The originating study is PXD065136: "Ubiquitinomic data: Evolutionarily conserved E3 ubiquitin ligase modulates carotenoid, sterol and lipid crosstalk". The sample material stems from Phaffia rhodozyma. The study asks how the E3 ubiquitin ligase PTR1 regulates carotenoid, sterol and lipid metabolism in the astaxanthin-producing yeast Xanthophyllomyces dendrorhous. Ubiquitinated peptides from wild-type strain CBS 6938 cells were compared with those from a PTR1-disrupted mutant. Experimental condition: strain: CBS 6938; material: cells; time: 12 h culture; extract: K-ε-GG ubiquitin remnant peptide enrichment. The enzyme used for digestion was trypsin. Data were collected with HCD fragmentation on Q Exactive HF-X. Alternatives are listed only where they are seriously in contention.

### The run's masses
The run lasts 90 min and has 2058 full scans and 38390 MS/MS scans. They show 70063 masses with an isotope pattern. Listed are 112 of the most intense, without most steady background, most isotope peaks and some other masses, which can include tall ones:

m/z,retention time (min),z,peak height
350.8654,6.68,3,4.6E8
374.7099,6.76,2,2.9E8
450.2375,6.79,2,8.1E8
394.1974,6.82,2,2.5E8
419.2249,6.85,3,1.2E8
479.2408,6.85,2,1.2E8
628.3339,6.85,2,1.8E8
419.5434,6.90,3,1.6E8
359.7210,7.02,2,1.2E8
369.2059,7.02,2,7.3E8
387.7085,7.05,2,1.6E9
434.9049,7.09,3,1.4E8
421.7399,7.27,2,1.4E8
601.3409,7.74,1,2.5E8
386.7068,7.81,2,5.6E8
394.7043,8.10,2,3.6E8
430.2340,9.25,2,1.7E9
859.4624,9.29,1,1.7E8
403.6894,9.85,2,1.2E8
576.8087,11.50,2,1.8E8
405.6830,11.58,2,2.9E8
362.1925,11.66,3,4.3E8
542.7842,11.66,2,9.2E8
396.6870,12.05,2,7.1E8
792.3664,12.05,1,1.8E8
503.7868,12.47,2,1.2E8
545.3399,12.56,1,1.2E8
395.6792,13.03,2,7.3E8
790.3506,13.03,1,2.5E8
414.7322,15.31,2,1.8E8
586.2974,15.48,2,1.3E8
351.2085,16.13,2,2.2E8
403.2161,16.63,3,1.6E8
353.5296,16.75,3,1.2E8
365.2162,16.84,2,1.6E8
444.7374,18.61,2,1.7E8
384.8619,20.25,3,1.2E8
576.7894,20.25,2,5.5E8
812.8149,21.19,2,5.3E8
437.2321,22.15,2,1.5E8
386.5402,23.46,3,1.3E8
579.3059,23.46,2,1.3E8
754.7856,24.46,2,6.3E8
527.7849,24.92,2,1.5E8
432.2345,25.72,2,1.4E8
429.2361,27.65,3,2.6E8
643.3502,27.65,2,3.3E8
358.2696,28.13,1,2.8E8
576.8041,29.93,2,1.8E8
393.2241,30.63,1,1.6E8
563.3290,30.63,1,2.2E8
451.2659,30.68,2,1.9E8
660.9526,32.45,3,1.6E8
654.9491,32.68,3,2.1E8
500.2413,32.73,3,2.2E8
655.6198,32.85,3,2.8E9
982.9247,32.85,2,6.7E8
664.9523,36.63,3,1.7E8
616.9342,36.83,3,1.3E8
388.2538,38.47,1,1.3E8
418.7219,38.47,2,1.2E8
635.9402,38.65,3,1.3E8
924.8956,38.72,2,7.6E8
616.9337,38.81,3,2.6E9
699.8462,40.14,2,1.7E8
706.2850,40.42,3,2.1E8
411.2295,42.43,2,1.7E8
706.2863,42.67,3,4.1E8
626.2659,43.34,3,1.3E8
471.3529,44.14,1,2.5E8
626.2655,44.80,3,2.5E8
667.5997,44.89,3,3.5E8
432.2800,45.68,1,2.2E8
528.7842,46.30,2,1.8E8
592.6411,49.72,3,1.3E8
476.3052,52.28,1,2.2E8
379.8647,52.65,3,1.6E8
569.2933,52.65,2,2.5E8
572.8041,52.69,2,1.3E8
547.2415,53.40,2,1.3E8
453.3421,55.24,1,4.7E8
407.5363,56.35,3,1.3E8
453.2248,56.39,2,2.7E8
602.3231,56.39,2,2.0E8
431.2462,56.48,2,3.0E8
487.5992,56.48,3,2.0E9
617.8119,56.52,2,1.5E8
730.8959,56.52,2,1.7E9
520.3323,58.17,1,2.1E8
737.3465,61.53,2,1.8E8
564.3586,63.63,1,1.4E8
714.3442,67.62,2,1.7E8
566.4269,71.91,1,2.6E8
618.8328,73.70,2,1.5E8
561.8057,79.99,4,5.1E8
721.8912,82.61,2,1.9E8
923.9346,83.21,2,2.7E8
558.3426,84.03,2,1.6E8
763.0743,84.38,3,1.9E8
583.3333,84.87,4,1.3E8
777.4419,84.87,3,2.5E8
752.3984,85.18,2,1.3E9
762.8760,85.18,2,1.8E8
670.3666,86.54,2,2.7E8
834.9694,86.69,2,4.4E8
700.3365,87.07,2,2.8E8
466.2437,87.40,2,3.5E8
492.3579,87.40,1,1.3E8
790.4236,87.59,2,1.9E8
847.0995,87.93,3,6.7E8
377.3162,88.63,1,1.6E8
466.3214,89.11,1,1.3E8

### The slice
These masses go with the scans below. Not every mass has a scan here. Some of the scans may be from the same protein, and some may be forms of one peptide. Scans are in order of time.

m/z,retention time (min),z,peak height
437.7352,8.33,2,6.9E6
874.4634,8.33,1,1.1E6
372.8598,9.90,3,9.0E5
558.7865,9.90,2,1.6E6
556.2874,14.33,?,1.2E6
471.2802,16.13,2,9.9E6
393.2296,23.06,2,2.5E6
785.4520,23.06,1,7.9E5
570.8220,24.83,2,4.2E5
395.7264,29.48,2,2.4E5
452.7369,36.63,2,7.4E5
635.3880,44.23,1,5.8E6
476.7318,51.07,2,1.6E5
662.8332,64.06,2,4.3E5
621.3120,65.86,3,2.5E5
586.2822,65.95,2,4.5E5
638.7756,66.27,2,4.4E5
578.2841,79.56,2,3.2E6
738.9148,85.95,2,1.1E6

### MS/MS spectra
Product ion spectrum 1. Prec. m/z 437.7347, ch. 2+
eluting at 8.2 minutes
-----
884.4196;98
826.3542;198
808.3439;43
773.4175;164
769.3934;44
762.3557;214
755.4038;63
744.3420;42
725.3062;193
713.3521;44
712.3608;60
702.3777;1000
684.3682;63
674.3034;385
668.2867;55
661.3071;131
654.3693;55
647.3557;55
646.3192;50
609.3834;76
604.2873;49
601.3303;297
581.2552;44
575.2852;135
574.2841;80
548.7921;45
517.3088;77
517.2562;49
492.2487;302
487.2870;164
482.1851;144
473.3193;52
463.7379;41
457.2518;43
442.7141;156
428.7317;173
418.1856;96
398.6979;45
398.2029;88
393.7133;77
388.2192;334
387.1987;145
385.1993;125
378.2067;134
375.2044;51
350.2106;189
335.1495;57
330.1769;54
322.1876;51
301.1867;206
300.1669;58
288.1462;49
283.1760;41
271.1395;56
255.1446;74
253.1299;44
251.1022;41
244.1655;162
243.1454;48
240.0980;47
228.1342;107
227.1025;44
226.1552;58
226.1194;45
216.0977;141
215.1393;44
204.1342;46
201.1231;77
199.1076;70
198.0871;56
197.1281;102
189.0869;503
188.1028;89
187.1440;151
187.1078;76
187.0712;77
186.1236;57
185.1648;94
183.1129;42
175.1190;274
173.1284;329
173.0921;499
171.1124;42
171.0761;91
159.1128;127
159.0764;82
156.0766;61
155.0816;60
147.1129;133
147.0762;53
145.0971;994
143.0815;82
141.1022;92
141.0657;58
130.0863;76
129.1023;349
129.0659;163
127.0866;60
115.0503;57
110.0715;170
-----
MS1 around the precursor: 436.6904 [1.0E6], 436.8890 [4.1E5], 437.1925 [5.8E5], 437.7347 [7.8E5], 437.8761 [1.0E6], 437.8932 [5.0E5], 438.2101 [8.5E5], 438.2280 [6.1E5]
Matched peaks: 147.1129 -> y1, 244.1655 -> y2, 301.1867 -> y3, 388.2192 -> y4, 487.2870 -> y5, 601.3303 -> y6, 702.3777 -> y7, 773.4175 -> y8, 173.0921 -> b2, 574.2841 -> b6, 129.1023 -> y1-H2O, 130.0863 -> y1-NH3, 226.1552 -> y2-H2O, 283.1760 -> y3-H2O, 684.3682 -> y7-H2O, 755.4038 -> y8-H2O, 378.2067 -> y8-H2O++, 155.0816 -> b2-H2O, 145.0971 -> a2, 428.7317 -> prec-H2O++
Assignment: TATNVSGPK, 0.99

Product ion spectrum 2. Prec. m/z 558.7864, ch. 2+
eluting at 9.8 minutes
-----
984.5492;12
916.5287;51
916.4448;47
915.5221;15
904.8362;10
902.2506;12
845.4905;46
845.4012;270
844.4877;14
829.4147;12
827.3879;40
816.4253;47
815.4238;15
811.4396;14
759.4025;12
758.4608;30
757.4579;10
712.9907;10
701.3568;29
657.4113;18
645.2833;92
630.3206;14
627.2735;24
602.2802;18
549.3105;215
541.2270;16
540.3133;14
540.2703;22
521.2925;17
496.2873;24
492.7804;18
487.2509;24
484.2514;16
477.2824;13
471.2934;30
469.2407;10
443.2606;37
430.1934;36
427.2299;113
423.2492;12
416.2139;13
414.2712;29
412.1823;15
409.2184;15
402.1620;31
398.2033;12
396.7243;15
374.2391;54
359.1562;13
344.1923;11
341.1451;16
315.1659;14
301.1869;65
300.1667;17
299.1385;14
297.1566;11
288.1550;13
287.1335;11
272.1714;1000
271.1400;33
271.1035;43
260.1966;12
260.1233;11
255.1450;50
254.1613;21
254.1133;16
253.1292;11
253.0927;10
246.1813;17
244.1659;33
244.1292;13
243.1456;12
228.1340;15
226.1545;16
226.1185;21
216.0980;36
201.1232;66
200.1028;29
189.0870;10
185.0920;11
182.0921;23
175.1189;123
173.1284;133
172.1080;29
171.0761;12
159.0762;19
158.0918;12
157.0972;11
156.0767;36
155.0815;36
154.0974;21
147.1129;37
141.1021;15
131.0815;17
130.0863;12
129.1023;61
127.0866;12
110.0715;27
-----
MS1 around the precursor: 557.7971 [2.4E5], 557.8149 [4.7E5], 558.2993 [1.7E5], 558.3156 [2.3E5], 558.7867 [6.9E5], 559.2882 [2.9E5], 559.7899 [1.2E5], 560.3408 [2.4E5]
Matched peaks: 175.1189 -> y1, 272.1714 -> y2, 630.3206 -> y5, 701.3568 -> y6, 829.4147 -> y7, 916.4448 -> y8, 201.1232 -> b2, 288.1550 -> b3, 416.2139 -> b4, 487.2509 -> b5, 602.2802 -> b6, 845.4012 -> b8, 158.0918 -> y1-NH3, 254.1613 -> y2-H2O, 255.1450 -> y2-NH3, 398.2033 -> b4-H2O, 469.2407 -> b5-H2O, 827.3879 -> b8-H2O, 173.1284 -> a2, 172.1080 -> internal QA-CO, 200.1028 -> internal QA, 216.0980 -> internal SQ, 244.1292 -> internal DK, 287.1335 -> internal SQA, 315.1659 -> internal ADK, 359.1562 -> internal DKD, 402.1620 -> internal SQAD, 430.1934 -> internal ADKD
Assignment: SISQADKDPR, 0.99

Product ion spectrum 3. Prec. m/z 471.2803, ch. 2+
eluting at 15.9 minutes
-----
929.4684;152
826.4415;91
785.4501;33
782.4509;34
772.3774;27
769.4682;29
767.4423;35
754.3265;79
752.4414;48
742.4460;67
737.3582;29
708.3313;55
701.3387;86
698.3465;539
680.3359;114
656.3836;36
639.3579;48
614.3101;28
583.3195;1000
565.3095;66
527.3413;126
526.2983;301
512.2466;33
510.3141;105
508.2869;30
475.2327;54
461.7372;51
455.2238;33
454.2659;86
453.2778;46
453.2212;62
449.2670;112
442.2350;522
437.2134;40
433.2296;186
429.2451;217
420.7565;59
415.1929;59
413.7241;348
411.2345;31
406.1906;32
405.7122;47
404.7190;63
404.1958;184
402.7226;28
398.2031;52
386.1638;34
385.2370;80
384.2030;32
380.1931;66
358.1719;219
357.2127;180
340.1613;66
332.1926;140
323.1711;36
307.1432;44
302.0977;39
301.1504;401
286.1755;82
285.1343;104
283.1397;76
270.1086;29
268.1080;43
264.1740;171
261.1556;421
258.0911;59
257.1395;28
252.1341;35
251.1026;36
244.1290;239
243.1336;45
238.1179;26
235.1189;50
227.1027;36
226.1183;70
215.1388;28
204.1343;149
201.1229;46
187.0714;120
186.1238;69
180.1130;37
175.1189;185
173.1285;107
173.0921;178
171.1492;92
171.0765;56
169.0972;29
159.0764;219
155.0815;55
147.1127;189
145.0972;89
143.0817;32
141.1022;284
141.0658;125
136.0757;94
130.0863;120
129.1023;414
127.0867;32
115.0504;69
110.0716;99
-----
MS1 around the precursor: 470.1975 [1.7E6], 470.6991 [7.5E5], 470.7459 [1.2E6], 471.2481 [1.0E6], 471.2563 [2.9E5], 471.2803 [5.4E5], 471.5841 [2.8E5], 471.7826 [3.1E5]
Matched peaks: 175.1189 -> y1, 527.3413 -> y4, 264.1740 -> y4++, 656.3836 -> y5, 769.4682 -> y6, 385.2370 -> y6++, 420.7565 -> y7++, 173.0921 -> b2, 286.1755 -> b3, 767.4423 -> b7, 510.3141 -> y4-NH3, 639.3579 -> y5-NH3, 752.4414 -> y6-NH3, 155.0815 -> b2-H2O, 145.0972 -> a2
Assignment: TALEPVRR, 0.90

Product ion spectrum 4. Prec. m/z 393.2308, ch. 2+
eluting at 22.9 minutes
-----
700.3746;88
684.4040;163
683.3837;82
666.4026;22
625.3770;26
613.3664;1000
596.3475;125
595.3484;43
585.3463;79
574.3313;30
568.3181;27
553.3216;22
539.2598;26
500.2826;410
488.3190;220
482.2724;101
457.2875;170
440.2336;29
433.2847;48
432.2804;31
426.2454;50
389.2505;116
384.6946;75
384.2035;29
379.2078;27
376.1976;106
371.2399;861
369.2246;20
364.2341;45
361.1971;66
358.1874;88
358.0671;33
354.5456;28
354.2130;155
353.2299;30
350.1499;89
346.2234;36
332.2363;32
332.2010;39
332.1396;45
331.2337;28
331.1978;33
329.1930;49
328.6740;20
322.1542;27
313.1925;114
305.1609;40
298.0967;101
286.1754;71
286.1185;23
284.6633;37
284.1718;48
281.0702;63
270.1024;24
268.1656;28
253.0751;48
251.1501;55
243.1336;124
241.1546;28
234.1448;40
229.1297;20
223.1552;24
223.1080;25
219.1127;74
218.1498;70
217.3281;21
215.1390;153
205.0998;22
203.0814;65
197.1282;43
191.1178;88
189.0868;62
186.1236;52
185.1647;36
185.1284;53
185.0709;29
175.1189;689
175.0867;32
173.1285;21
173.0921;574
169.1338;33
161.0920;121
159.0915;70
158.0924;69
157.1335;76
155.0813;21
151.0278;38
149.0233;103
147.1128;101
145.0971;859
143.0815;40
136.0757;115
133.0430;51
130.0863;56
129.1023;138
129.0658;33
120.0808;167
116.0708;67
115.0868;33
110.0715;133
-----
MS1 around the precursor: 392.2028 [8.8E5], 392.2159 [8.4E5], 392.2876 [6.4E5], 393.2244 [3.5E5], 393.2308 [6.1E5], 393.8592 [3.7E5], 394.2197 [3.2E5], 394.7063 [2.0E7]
Relative to scan 3, this peptide measures about 156.10 Da lighter. Shared peaks include scan 3's b2, b3 and y1. Moved by the same mass: scan 3's y4 to 371.2399 (y3 here), y5 to 500.2826 (y4 here), y6 to 613.3664 (y5 here).
Matched peaks: 175.1189 -> y1, 371.2399 -> y3, 500.2826 -> y4, 613.3664 -> y5, 684.4040 -> y6, 173.0921 -> b2, 286.1754 -> b3, 158.0924 -> y1-NH3, 353.2299 -> y3-H2O, 354.2130 -> y3-NH3, 482.2724 -> y4-H2O, 155.0813 -> b2-H2O, 268.1656 -> b3-H2O, 145.0971 -> a2, 157.1335 -> internal AL-CO, 169.1338 -> internal PV-CO, 185.1284 -> internal AL, 197.1282 -> internal PV, 215.1390 -> internal LE-CO, 243.1336 -> internal LE
Assignment: TALEPVR, 0.85

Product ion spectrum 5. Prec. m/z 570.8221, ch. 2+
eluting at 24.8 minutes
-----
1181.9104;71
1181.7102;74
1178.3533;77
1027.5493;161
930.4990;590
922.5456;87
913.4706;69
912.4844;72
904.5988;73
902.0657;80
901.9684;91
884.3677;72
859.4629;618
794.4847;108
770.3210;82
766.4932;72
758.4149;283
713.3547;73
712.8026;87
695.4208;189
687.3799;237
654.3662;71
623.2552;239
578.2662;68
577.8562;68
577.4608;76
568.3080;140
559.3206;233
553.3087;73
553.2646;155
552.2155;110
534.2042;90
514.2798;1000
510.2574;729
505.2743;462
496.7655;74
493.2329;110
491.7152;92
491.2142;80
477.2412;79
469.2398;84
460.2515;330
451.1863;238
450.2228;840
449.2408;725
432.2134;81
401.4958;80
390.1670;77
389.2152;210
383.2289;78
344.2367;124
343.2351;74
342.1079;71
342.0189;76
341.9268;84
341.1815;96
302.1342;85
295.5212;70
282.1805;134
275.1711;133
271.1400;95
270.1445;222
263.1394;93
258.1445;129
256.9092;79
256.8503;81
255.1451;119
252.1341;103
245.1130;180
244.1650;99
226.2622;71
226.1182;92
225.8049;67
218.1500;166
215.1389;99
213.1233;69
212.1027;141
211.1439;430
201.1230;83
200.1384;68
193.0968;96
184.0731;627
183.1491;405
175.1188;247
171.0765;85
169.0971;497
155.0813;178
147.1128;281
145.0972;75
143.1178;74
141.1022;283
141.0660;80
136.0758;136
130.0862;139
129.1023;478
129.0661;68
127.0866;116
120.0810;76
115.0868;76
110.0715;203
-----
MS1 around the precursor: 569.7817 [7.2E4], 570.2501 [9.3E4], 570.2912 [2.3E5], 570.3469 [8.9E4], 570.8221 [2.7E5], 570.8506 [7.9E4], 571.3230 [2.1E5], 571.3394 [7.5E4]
Matched peaks: 147.1128 -> y1, 275.1711 -> y2, 389.2152 -> y3, 460.2515 -> y4, 559.3206 -> y5, 687.3799 -> y6, 758.4149 -> y7, 859.4629 -> y8, 930.4990 -> y9, 1027.5493 -> y10, 514.2798 -> y10++, 211.1439 -> b2, 282.1805 -> b3, 383.2289 -> b4, 129.1023 -> y1-H2O, 130.0862 -> y1-NH3, 258.1445 -> y2-NH3, 912.4844 -> y9-H2O, 913.4706 -> y9-NH3, 505.2743 -> y10-H2O++, 183.1491 -> a2, 252.1341 -> internal PAT-H2O, 270.1445 -> internal PAT, 341.1815 -> internal PATA, 469.2398 -> internal PATAQ, 568.3080 -> internal PATAQV
Assignment: LPATAQVANQK, 0.99

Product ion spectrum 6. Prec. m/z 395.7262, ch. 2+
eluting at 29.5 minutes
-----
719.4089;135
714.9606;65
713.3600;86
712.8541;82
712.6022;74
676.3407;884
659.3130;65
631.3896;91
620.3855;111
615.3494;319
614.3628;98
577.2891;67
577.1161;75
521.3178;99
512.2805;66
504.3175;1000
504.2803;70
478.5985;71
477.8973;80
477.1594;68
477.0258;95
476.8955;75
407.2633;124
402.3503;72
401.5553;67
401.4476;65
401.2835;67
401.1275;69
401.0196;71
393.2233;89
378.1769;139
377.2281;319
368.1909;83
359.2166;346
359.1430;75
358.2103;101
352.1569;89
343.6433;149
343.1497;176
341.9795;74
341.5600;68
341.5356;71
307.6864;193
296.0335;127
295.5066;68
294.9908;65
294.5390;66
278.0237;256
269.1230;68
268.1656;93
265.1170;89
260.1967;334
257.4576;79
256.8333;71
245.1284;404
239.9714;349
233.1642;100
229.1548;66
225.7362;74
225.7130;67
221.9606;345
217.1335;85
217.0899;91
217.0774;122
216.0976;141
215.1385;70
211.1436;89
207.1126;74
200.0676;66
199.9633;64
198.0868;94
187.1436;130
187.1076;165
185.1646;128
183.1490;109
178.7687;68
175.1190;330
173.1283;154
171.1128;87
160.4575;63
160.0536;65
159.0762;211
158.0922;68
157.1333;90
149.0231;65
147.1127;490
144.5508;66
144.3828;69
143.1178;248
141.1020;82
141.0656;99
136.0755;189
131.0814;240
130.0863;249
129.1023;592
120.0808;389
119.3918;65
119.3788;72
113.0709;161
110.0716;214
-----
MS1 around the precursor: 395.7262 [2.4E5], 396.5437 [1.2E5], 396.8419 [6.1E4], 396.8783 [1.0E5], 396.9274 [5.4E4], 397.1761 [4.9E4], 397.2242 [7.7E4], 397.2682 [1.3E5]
Matched peaks: 147.1127 -> y1, 260.1967 -> y2, 407.2633 -> y3, 504.3175 -> y4, 719.4089 -> y6, 159.0762 -> b2, 129.1023 -> y1-H2O, 130.0863 -> y1-NH3, 615.3494 -> y5-NH3, 141.0656 -> b2-H2O, 269.1230 -> b3-H2O, 131.0814 -> a2, 358.2103 -> internal PFI, 120.0808 -> imm. F
Assignment: ASQPFIK, 0.95

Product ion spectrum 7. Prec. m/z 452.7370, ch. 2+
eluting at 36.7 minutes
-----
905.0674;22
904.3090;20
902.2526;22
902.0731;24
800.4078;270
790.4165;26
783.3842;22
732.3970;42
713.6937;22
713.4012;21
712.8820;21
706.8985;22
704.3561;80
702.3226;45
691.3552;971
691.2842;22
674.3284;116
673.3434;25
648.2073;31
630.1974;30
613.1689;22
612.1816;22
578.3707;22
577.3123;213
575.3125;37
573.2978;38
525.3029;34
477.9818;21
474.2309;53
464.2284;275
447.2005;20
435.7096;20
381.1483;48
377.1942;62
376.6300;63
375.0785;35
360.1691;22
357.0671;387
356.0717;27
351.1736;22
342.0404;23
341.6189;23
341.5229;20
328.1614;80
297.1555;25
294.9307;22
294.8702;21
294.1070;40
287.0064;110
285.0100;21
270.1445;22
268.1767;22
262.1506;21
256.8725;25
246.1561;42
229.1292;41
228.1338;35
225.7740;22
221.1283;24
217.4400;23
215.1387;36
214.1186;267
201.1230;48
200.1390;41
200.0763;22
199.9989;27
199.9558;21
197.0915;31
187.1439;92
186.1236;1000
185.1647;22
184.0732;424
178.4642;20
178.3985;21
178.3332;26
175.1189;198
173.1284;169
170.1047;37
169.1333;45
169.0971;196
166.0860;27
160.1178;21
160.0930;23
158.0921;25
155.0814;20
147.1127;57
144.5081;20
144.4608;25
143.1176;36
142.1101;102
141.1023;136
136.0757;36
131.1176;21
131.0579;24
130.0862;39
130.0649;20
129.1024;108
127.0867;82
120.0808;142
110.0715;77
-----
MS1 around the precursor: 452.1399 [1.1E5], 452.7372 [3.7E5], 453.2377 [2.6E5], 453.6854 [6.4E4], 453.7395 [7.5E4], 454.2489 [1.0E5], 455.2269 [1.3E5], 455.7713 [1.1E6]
Matched peaks: 175.1189 -> y1, 246.1561 -> y2, 377.1942 -> y3, 464.2284 -> y4, 577.3123 -> y5, 691.3552 -> y6, 790.4165 -> y7, 214.1186 -> b2, 328.1614 -> b3, 158.0921 -> y1-NH3, 229.1292 -> y2-NH3, 360.1691 -> y3-NH3, 447.2005 -> y4-NH3, 673.3434 -> y6-H2O, 674.3284 -> y6-NH3, 197.0915 -> b2-NH3, 186.1236 -> a2, 173.1284 -> internal LS-CO, 200.1390 -> internal NL-CO, 201.1230 -> internal LS, 228.1338 -> internal NL
Assignment: NVNLSMAR, 0.99

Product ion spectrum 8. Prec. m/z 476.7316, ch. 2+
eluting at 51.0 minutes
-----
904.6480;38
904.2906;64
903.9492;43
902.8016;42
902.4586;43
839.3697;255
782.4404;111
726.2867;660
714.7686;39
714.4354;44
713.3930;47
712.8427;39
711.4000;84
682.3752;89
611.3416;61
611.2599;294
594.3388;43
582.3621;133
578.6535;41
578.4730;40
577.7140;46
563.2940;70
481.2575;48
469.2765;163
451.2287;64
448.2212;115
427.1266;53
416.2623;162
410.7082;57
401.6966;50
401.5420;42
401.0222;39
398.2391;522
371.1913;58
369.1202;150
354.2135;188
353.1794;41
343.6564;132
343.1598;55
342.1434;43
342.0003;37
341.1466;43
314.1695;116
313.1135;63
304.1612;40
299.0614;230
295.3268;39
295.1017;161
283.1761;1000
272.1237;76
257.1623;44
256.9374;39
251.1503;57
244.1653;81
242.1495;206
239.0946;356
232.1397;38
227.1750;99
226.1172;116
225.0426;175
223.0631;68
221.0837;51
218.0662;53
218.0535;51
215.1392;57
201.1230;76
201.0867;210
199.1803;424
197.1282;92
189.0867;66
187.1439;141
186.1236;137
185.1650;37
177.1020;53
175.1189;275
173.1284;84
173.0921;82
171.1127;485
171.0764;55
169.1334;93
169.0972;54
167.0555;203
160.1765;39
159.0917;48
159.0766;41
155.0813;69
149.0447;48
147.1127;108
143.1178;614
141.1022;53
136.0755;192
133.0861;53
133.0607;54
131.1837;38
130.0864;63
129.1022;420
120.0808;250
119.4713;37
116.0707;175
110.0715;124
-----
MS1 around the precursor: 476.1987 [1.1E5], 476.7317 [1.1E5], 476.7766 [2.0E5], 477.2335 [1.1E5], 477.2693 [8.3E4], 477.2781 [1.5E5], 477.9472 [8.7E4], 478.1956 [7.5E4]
Matched peaks: 175.1189 -> y1, 304.1612 -> y2, 451.2287 -> y3, 611.2599 -> y4, 726.2867 -> y5, 839.3697 -> y6, 227.1750 -> b2, 199.1803 -> a2, 120.0808 -> imm. F
Assignment: ILDC(cam)FER, 0.99

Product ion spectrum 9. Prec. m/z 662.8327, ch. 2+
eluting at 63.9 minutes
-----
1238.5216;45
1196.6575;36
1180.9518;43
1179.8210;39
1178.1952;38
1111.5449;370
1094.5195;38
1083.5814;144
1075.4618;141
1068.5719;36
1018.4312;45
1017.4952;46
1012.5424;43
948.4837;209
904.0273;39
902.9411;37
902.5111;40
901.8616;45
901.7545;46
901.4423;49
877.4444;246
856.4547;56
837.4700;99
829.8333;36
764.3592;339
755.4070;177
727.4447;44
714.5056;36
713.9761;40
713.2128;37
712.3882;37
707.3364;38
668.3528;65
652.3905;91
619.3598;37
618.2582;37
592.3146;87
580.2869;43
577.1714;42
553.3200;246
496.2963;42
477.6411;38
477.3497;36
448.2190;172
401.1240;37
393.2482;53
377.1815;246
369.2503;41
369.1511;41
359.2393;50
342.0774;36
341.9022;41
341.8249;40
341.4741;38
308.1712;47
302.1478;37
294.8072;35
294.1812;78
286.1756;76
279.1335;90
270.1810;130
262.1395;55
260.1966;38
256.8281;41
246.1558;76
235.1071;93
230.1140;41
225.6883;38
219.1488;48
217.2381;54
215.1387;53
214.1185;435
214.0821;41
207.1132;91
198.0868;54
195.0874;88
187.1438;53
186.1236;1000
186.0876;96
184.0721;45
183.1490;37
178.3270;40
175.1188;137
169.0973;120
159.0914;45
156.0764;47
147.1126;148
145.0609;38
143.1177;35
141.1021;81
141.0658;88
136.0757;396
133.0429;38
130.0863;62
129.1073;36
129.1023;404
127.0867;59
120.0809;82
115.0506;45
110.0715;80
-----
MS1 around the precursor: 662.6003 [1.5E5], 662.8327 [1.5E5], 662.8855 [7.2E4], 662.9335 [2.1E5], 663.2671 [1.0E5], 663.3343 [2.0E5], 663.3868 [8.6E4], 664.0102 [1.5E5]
Matched peaks: 147.1126 -> y1, 260.1966 -> y2, 592.3146 -> y5, 707.3364 -> y6, 764.3592 -> y7, 877.4444 -> y8, 948.4837 -> y9, 1111.5449 -> y10, 214.1185 -> b2, 377.1815 -> b3, 448.2190 -> b4, 129.1023 -> y1-H2O, 130.0863 -> y1-NH3, 1094.5195 -> y10-NH3, 186.1236 -> a2, 207.1132 -> internal YA-CO, 235.1071 -> internal YA, 136.0757 -> imm. Y
Assignment: NVYAIGDNSMIK, 0.99
Probably co-isolated: KIAGVTPPIWDK, charge 2, m/z 662.88; its peaks: 262.1395 -> y2, 755.4070 -> y6, 856.4547 -> y7, 1012.5424 -> y9, 1083.5814 -> y10

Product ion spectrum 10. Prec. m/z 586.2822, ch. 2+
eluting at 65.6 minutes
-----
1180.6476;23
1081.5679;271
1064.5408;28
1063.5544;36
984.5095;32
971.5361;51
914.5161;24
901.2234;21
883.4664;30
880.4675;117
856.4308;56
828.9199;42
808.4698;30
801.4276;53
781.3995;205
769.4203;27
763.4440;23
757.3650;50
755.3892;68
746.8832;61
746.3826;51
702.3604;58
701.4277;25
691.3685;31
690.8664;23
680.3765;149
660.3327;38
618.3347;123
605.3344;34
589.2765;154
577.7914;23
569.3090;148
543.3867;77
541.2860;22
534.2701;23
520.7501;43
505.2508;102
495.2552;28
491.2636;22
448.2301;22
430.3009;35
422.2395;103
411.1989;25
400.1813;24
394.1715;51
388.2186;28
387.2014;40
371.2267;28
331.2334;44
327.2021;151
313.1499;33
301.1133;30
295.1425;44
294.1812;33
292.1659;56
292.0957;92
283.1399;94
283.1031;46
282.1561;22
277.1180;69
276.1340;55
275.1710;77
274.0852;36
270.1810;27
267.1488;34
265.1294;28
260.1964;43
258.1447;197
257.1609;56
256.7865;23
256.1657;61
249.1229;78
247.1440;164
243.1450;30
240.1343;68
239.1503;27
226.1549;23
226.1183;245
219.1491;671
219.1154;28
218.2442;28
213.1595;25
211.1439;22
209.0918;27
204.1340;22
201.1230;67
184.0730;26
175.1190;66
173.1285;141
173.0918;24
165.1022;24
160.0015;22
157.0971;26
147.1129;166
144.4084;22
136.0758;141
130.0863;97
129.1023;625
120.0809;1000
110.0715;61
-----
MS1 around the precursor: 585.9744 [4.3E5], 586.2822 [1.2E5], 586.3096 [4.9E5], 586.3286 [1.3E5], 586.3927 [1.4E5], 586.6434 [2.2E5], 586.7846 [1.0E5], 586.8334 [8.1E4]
Matched peaks: 175.1190 -> y1, 448.2301 -> y3, 505.2508 -> y4, 618.3347 -> y5, 781.3995 -> y6, 880.4675 -> y7, 292.0957 -> b3, 274.0852 -> b3-H2O, 660.3327 -> b7-CH4SO, 136.0758 -> imm. Y
Assignment: GSM(ox)VYLGSWR, 0.90

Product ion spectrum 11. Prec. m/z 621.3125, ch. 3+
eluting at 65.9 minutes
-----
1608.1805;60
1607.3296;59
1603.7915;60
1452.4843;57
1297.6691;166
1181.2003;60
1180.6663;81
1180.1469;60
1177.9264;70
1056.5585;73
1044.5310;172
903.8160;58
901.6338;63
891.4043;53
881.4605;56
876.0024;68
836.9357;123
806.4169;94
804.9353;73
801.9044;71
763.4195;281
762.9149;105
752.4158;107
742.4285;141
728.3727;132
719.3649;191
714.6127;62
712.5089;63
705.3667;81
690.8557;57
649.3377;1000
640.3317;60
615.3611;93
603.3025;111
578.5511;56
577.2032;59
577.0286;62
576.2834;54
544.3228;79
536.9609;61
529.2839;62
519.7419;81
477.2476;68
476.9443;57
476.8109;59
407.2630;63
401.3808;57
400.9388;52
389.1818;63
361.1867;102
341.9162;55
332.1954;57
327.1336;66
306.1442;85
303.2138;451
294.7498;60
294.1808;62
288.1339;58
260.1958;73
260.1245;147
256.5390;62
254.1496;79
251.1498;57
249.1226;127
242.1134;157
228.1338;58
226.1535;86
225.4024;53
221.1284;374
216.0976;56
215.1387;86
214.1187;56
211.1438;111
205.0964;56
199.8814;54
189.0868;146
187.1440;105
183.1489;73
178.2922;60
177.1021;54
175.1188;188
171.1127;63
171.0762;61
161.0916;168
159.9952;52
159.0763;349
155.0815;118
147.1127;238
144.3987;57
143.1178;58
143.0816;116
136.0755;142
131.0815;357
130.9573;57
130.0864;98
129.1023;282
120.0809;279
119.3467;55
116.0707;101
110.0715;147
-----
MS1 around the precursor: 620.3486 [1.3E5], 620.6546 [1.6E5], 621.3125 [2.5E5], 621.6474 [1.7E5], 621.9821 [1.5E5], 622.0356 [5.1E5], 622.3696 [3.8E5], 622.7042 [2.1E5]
Matched peaks: 147.1127 -> y1, 260.1958 -> y2, 407.2630 -> y3, 544.3228 -> y4, 615.3611 -> y5, 752.4158 -> y6, 881.4605 -> y7, 1044.5310 -> y8, 1297.6691 -> y11, 649.3377 -> y11++, 728.3727 -> y13++, 801.9044 -> y14++, 159.0763 -> b2, 260.1245 -> b3, 129.1023 -> y1-H2O, 130.0864 -> y1-NH3, 640.3317 -> y11-H2O++, 690.8557 -> y12-H2O++, 719.3649 -> y13-H2O++, 242.1134 -> b3-H2O, 389.1818 -> b4-H2O, 131.0815 -> a2, 254.1496 -> internal PGV, 288.1339 -> internal TFG-H2O, 306.1442 -> internal TFG, 110.0715 -> imm. H, 120.0809 -> imm. F, 136.0755 -> imm. Y
Assignment: SATFGTPGVYEHAHFLK, 0.99

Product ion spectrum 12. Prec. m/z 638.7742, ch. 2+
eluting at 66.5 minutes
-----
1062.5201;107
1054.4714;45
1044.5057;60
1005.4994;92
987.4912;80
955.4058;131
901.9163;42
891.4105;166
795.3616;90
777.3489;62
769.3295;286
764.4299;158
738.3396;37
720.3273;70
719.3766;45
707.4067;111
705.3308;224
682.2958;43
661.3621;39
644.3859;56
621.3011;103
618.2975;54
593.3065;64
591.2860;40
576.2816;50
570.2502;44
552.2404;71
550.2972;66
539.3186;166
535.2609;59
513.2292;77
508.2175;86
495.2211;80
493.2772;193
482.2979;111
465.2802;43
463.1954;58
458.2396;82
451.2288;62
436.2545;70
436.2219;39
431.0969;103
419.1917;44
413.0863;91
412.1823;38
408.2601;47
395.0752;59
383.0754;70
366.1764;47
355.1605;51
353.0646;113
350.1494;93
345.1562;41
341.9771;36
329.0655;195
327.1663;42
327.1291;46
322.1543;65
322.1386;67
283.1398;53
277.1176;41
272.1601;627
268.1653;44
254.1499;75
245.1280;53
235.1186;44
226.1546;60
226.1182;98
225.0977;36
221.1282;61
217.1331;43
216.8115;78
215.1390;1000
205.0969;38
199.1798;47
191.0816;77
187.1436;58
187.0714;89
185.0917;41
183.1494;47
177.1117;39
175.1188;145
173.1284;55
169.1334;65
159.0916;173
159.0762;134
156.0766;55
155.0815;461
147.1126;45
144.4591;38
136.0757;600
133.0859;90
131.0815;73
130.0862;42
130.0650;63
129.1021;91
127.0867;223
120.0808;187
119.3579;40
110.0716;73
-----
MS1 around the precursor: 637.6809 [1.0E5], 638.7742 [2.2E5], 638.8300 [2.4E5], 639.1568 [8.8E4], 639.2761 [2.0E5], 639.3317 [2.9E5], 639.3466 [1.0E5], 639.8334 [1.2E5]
Matched peaks: 175.1188 -> y1, 535.2609 -> y4, 682.2958 -> y5, 769.3295 -> y6, 955.4058 -> y7, 159.0762 -> b2, 322.1386 -> b3, 508.2175 -> b4, 618.2975 -> y5-CH4SO, 705.3308 -> y6-CH4SO, 891.4105 -> y7-CH4SO, 1054.4714 -> y8-CH4SO, 131.0815 -> a2, 136.0757 -> imm. Y, 159.0916 -> imm. W
Assignment: SAYWSM(ox)SSWR, 0.99

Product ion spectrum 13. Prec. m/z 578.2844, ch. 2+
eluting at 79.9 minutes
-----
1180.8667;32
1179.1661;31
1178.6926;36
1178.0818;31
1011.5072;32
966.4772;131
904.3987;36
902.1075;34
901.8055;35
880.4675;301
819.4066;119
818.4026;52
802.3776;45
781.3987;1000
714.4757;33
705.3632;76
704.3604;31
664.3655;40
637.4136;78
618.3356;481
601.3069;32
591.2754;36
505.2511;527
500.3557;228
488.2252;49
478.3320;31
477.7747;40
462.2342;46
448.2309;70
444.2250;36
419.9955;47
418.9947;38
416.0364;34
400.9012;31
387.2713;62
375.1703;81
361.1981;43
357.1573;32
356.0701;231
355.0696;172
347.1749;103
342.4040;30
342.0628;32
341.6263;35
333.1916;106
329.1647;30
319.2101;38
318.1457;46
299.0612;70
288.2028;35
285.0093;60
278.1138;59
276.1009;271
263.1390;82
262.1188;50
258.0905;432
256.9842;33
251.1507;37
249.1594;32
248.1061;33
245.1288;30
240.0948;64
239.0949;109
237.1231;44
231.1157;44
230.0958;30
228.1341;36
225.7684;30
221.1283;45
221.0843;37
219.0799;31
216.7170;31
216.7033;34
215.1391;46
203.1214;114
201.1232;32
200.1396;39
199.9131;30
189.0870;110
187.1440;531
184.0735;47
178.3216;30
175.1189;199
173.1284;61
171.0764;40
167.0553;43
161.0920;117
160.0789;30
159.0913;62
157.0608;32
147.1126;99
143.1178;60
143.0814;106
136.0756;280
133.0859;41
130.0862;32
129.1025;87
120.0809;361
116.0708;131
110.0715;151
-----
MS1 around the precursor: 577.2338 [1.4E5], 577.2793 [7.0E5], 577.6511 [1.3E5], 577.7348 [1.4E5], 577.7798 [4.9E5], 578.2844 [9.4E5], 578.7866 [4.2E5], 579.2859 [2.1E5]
Against scan 10, the neutral mass is about 16.00 Da lighter. The peaks in common include scan 10's y1, y3, y4, y5, y6 and y7. Shifted by that mass: scan 10's b3 to 276.1009.
Matched peaks: 175.1189 -> y1, 361.1981 -> y2, 448.2309 -> y3, 505.2511 -> y4, 618.3356 -> y5, 781.3987 -> y6, 880.4675 -> y7, 1011.5072 -> y8, 276.1009 -> b3, 375.1703 -> b4, 488.2252 -> y4-NH3, 601.3069 -> y5-NH3, 258.0905 -> b3-H2O, 357.1573 -> b4-H2O, 248.1061 -> a3, 347.1749 -> a4, 203.1214 -> internal MV-CO, 219.0799 -> internal SM, 231.1157 -> internal MV, 263.1390 -> internal VY, 318.1457 -> internal SMV, 444.2250 -> internal LGSW, 136.0756 -> imm. Y, 159.0913 -> imm. W
Assignment: GSMVYLGSWR, 0.99

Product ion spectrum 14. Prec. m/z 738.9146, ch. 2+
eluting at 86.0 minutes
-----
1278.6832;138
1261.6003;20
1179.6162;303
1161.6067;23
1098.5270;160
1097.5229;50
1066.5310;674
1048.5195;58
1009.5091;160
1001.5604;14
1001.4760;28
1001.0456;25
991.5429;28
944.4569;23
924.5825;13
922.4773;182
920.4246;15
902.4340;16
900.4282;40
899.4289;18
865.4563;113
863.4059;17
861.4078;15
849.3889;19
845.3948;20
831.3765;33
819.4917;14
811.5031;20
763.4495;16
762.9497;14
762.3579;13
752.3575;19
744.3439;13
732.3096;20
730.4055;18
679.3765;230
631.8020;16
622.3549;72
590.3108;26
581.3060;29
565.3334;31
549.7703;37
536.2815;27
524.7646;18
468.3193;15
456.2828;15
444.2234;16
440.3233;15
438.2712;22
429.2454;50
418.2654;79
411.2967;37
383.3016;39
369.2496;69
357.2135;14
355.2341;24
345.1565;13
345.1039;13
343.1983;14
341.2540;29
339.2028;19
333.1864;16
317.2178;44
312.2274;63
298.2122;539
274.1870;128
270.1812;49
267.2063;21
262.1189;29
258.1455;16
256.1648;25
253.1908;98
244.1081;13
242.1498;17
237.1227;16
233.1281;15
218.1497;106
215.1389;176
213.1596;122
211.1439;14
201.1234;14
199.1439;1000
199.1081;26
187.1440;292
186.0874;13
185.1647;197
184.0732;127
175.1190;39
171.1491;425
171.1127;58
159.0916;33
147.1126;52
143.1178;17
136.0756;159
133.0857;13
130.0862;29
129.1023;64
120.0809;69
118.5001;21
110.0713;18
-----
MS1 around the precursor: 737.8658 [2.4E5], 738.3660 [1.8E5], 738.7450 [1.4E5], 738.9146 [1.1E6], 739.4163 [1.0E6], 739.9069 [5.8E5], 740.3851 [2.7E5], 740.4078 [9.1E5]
Matched peaks: 147.1126 -> y1, 218.1497 -> y2, 317.2178 -> y3, 418.2654 -> y4, 565.3334 -> y5, 622.3549 -> y6, 679.3765 -> y7, 865.4563 -> y8, 922.4773 -> y9, 1009.5091 -> y10, 1066.5310 -> y11, 1179.6162 -> y12, 590.3108 -> y12++, 1278.6832 -> y13, 199.1439 -> b2, 298.2122 -> b3, 411.2967 -> b4, 468.3193 -> b5, 129.1023 -> y1-H2O, 130.0862 -> y1-NH3, 201.1234 -> y2-NH3, 1048.5195 -> y11-H2O, 524.7646 -> y11-H2O++, 1161.6067 -> y12-H2O, 581.3060 -> y12-H2O++, 171.1491 -> a2, 383.3016 -> a4, 440.3233 -> a5, 730.4055 -> prec-NH3++, 143.1178 -> internal LG-CO, 171.1127 -> internal LG, 185.1647 -> internal VL-CO, 213.1596 -> internal VL, 244.1081 -> internal GW, 258.1455 -> internal LGS, 262.1189 -> internal GGF, 270.1812 -> internal VLG, 312.2274 -> internal VVL, 357.2135 -> internal VLGS, 369.2496 -> internal VVLG, 120.0809 -> imm. F, 159.0916 -> imm. W
Assignment: VVVLGSGWGGFTVAK, 0.99
Probably co-isolated: TLYPTFTDFDVR, charge 2, m/z 737.87; its peaks: 175.1190 -> y1, 215.1389 -> b2, 274.1870 -> y2, 536.2815 -> y4, 752.3575 -> y6, 899.4289 -> y7, 1097.5229 -> y9

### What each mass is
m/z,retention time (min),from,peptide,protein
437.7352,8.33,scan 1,TATNVSGPK,NADH-dehydrogenase (Ubiquinone) (A0A0F7SRV2)
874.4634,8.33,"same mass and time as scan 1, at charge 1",TATNVSGPK,NADH-dehydrogenase (Ubiquinone) (A0A0F7SRV2)
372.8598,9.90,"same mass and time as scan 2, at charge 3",SISQADKDPR,NADH-dehydrogenase (Ubiquinone) (A0A0F7SRV2)
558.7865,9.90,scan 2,SISQADKDPR,NADH-dehydrogenase (Ubiquinone) (A0A0F7SRV2)
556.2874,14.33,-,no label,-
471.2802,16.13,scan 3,TALEPVRR,NADH-dehydrogenase (Ubiquinone) (A0A0F7SRV2)
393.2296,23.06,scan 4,TALEPVR,NADH-dehydrogenase (Ubiquinone) (A0A0F7SRV2)
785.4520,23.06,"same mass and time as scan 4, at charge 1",TALEPVR,NADH-dehydrogenase (Ubiquinone) (A0A0F7SRV2)
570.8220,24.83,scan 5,LPATAQVANQK,NADH-dehydrogenase (Ubiquinone) (A0A0F7SRV2)
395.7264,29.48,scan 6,ASQPFIK,NADH-dehydrogenase (Ubiquinone) (A0A0F7SRV2)
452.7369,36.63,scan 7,NVNLSMAR,NADH-dehydrogenase (Ubiquinone) (A0A0F7SRV2)
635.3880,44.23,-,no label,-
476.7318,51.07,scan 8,ILDC(cam)FER,NADH-dehydrogenase (Ubiquinone) (A0A0F7SRV2)
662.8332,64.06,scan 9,NVYAIGDNSMIK,NADH-dehydrogenase (Ubiquinone) (A0A0F7SRV2)
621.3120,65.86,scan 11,SATFGTPGVYEHAHFLK,NADH-dehydrogenase (Ubiquinone) (A0A0F7SRV2)
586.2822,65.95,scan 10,GSM(ox)VYLGSWR,NADH-dehydrogenase (Ubiquinone) (A0A0F7SRV2)
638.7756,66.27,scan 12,SAYWSM(ox)SSWR,NADH-dehydrogenase (Ubiquinone) (A0A0F7SRV2)
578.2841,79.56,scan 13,GSMVYLGSWR,NADH-dehydrogenase (Ubiquinone) (A0A0F7SRV2)
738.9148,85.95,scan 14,VVVLGSGWGGFTVAK,NADH-dehydrogenase (Ubiquinone) (A0A0F7SRV2)

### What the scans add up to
- Scans 1, 2, 3, 4, 5, 6, 7, 8, 9, 10, 11, 12, 13 and 14: 13 peptides of NADH-dehydrogenase (Ubiquinone) (A0A0F7SRV2, Phaffia rhodozyma). These scans cover residues 52-66, 102-109, 112-119, 183-199, 211-224, 344-353, 376-387, 392-402, 428-437, 443-451 and 465-474 of its 496 residues.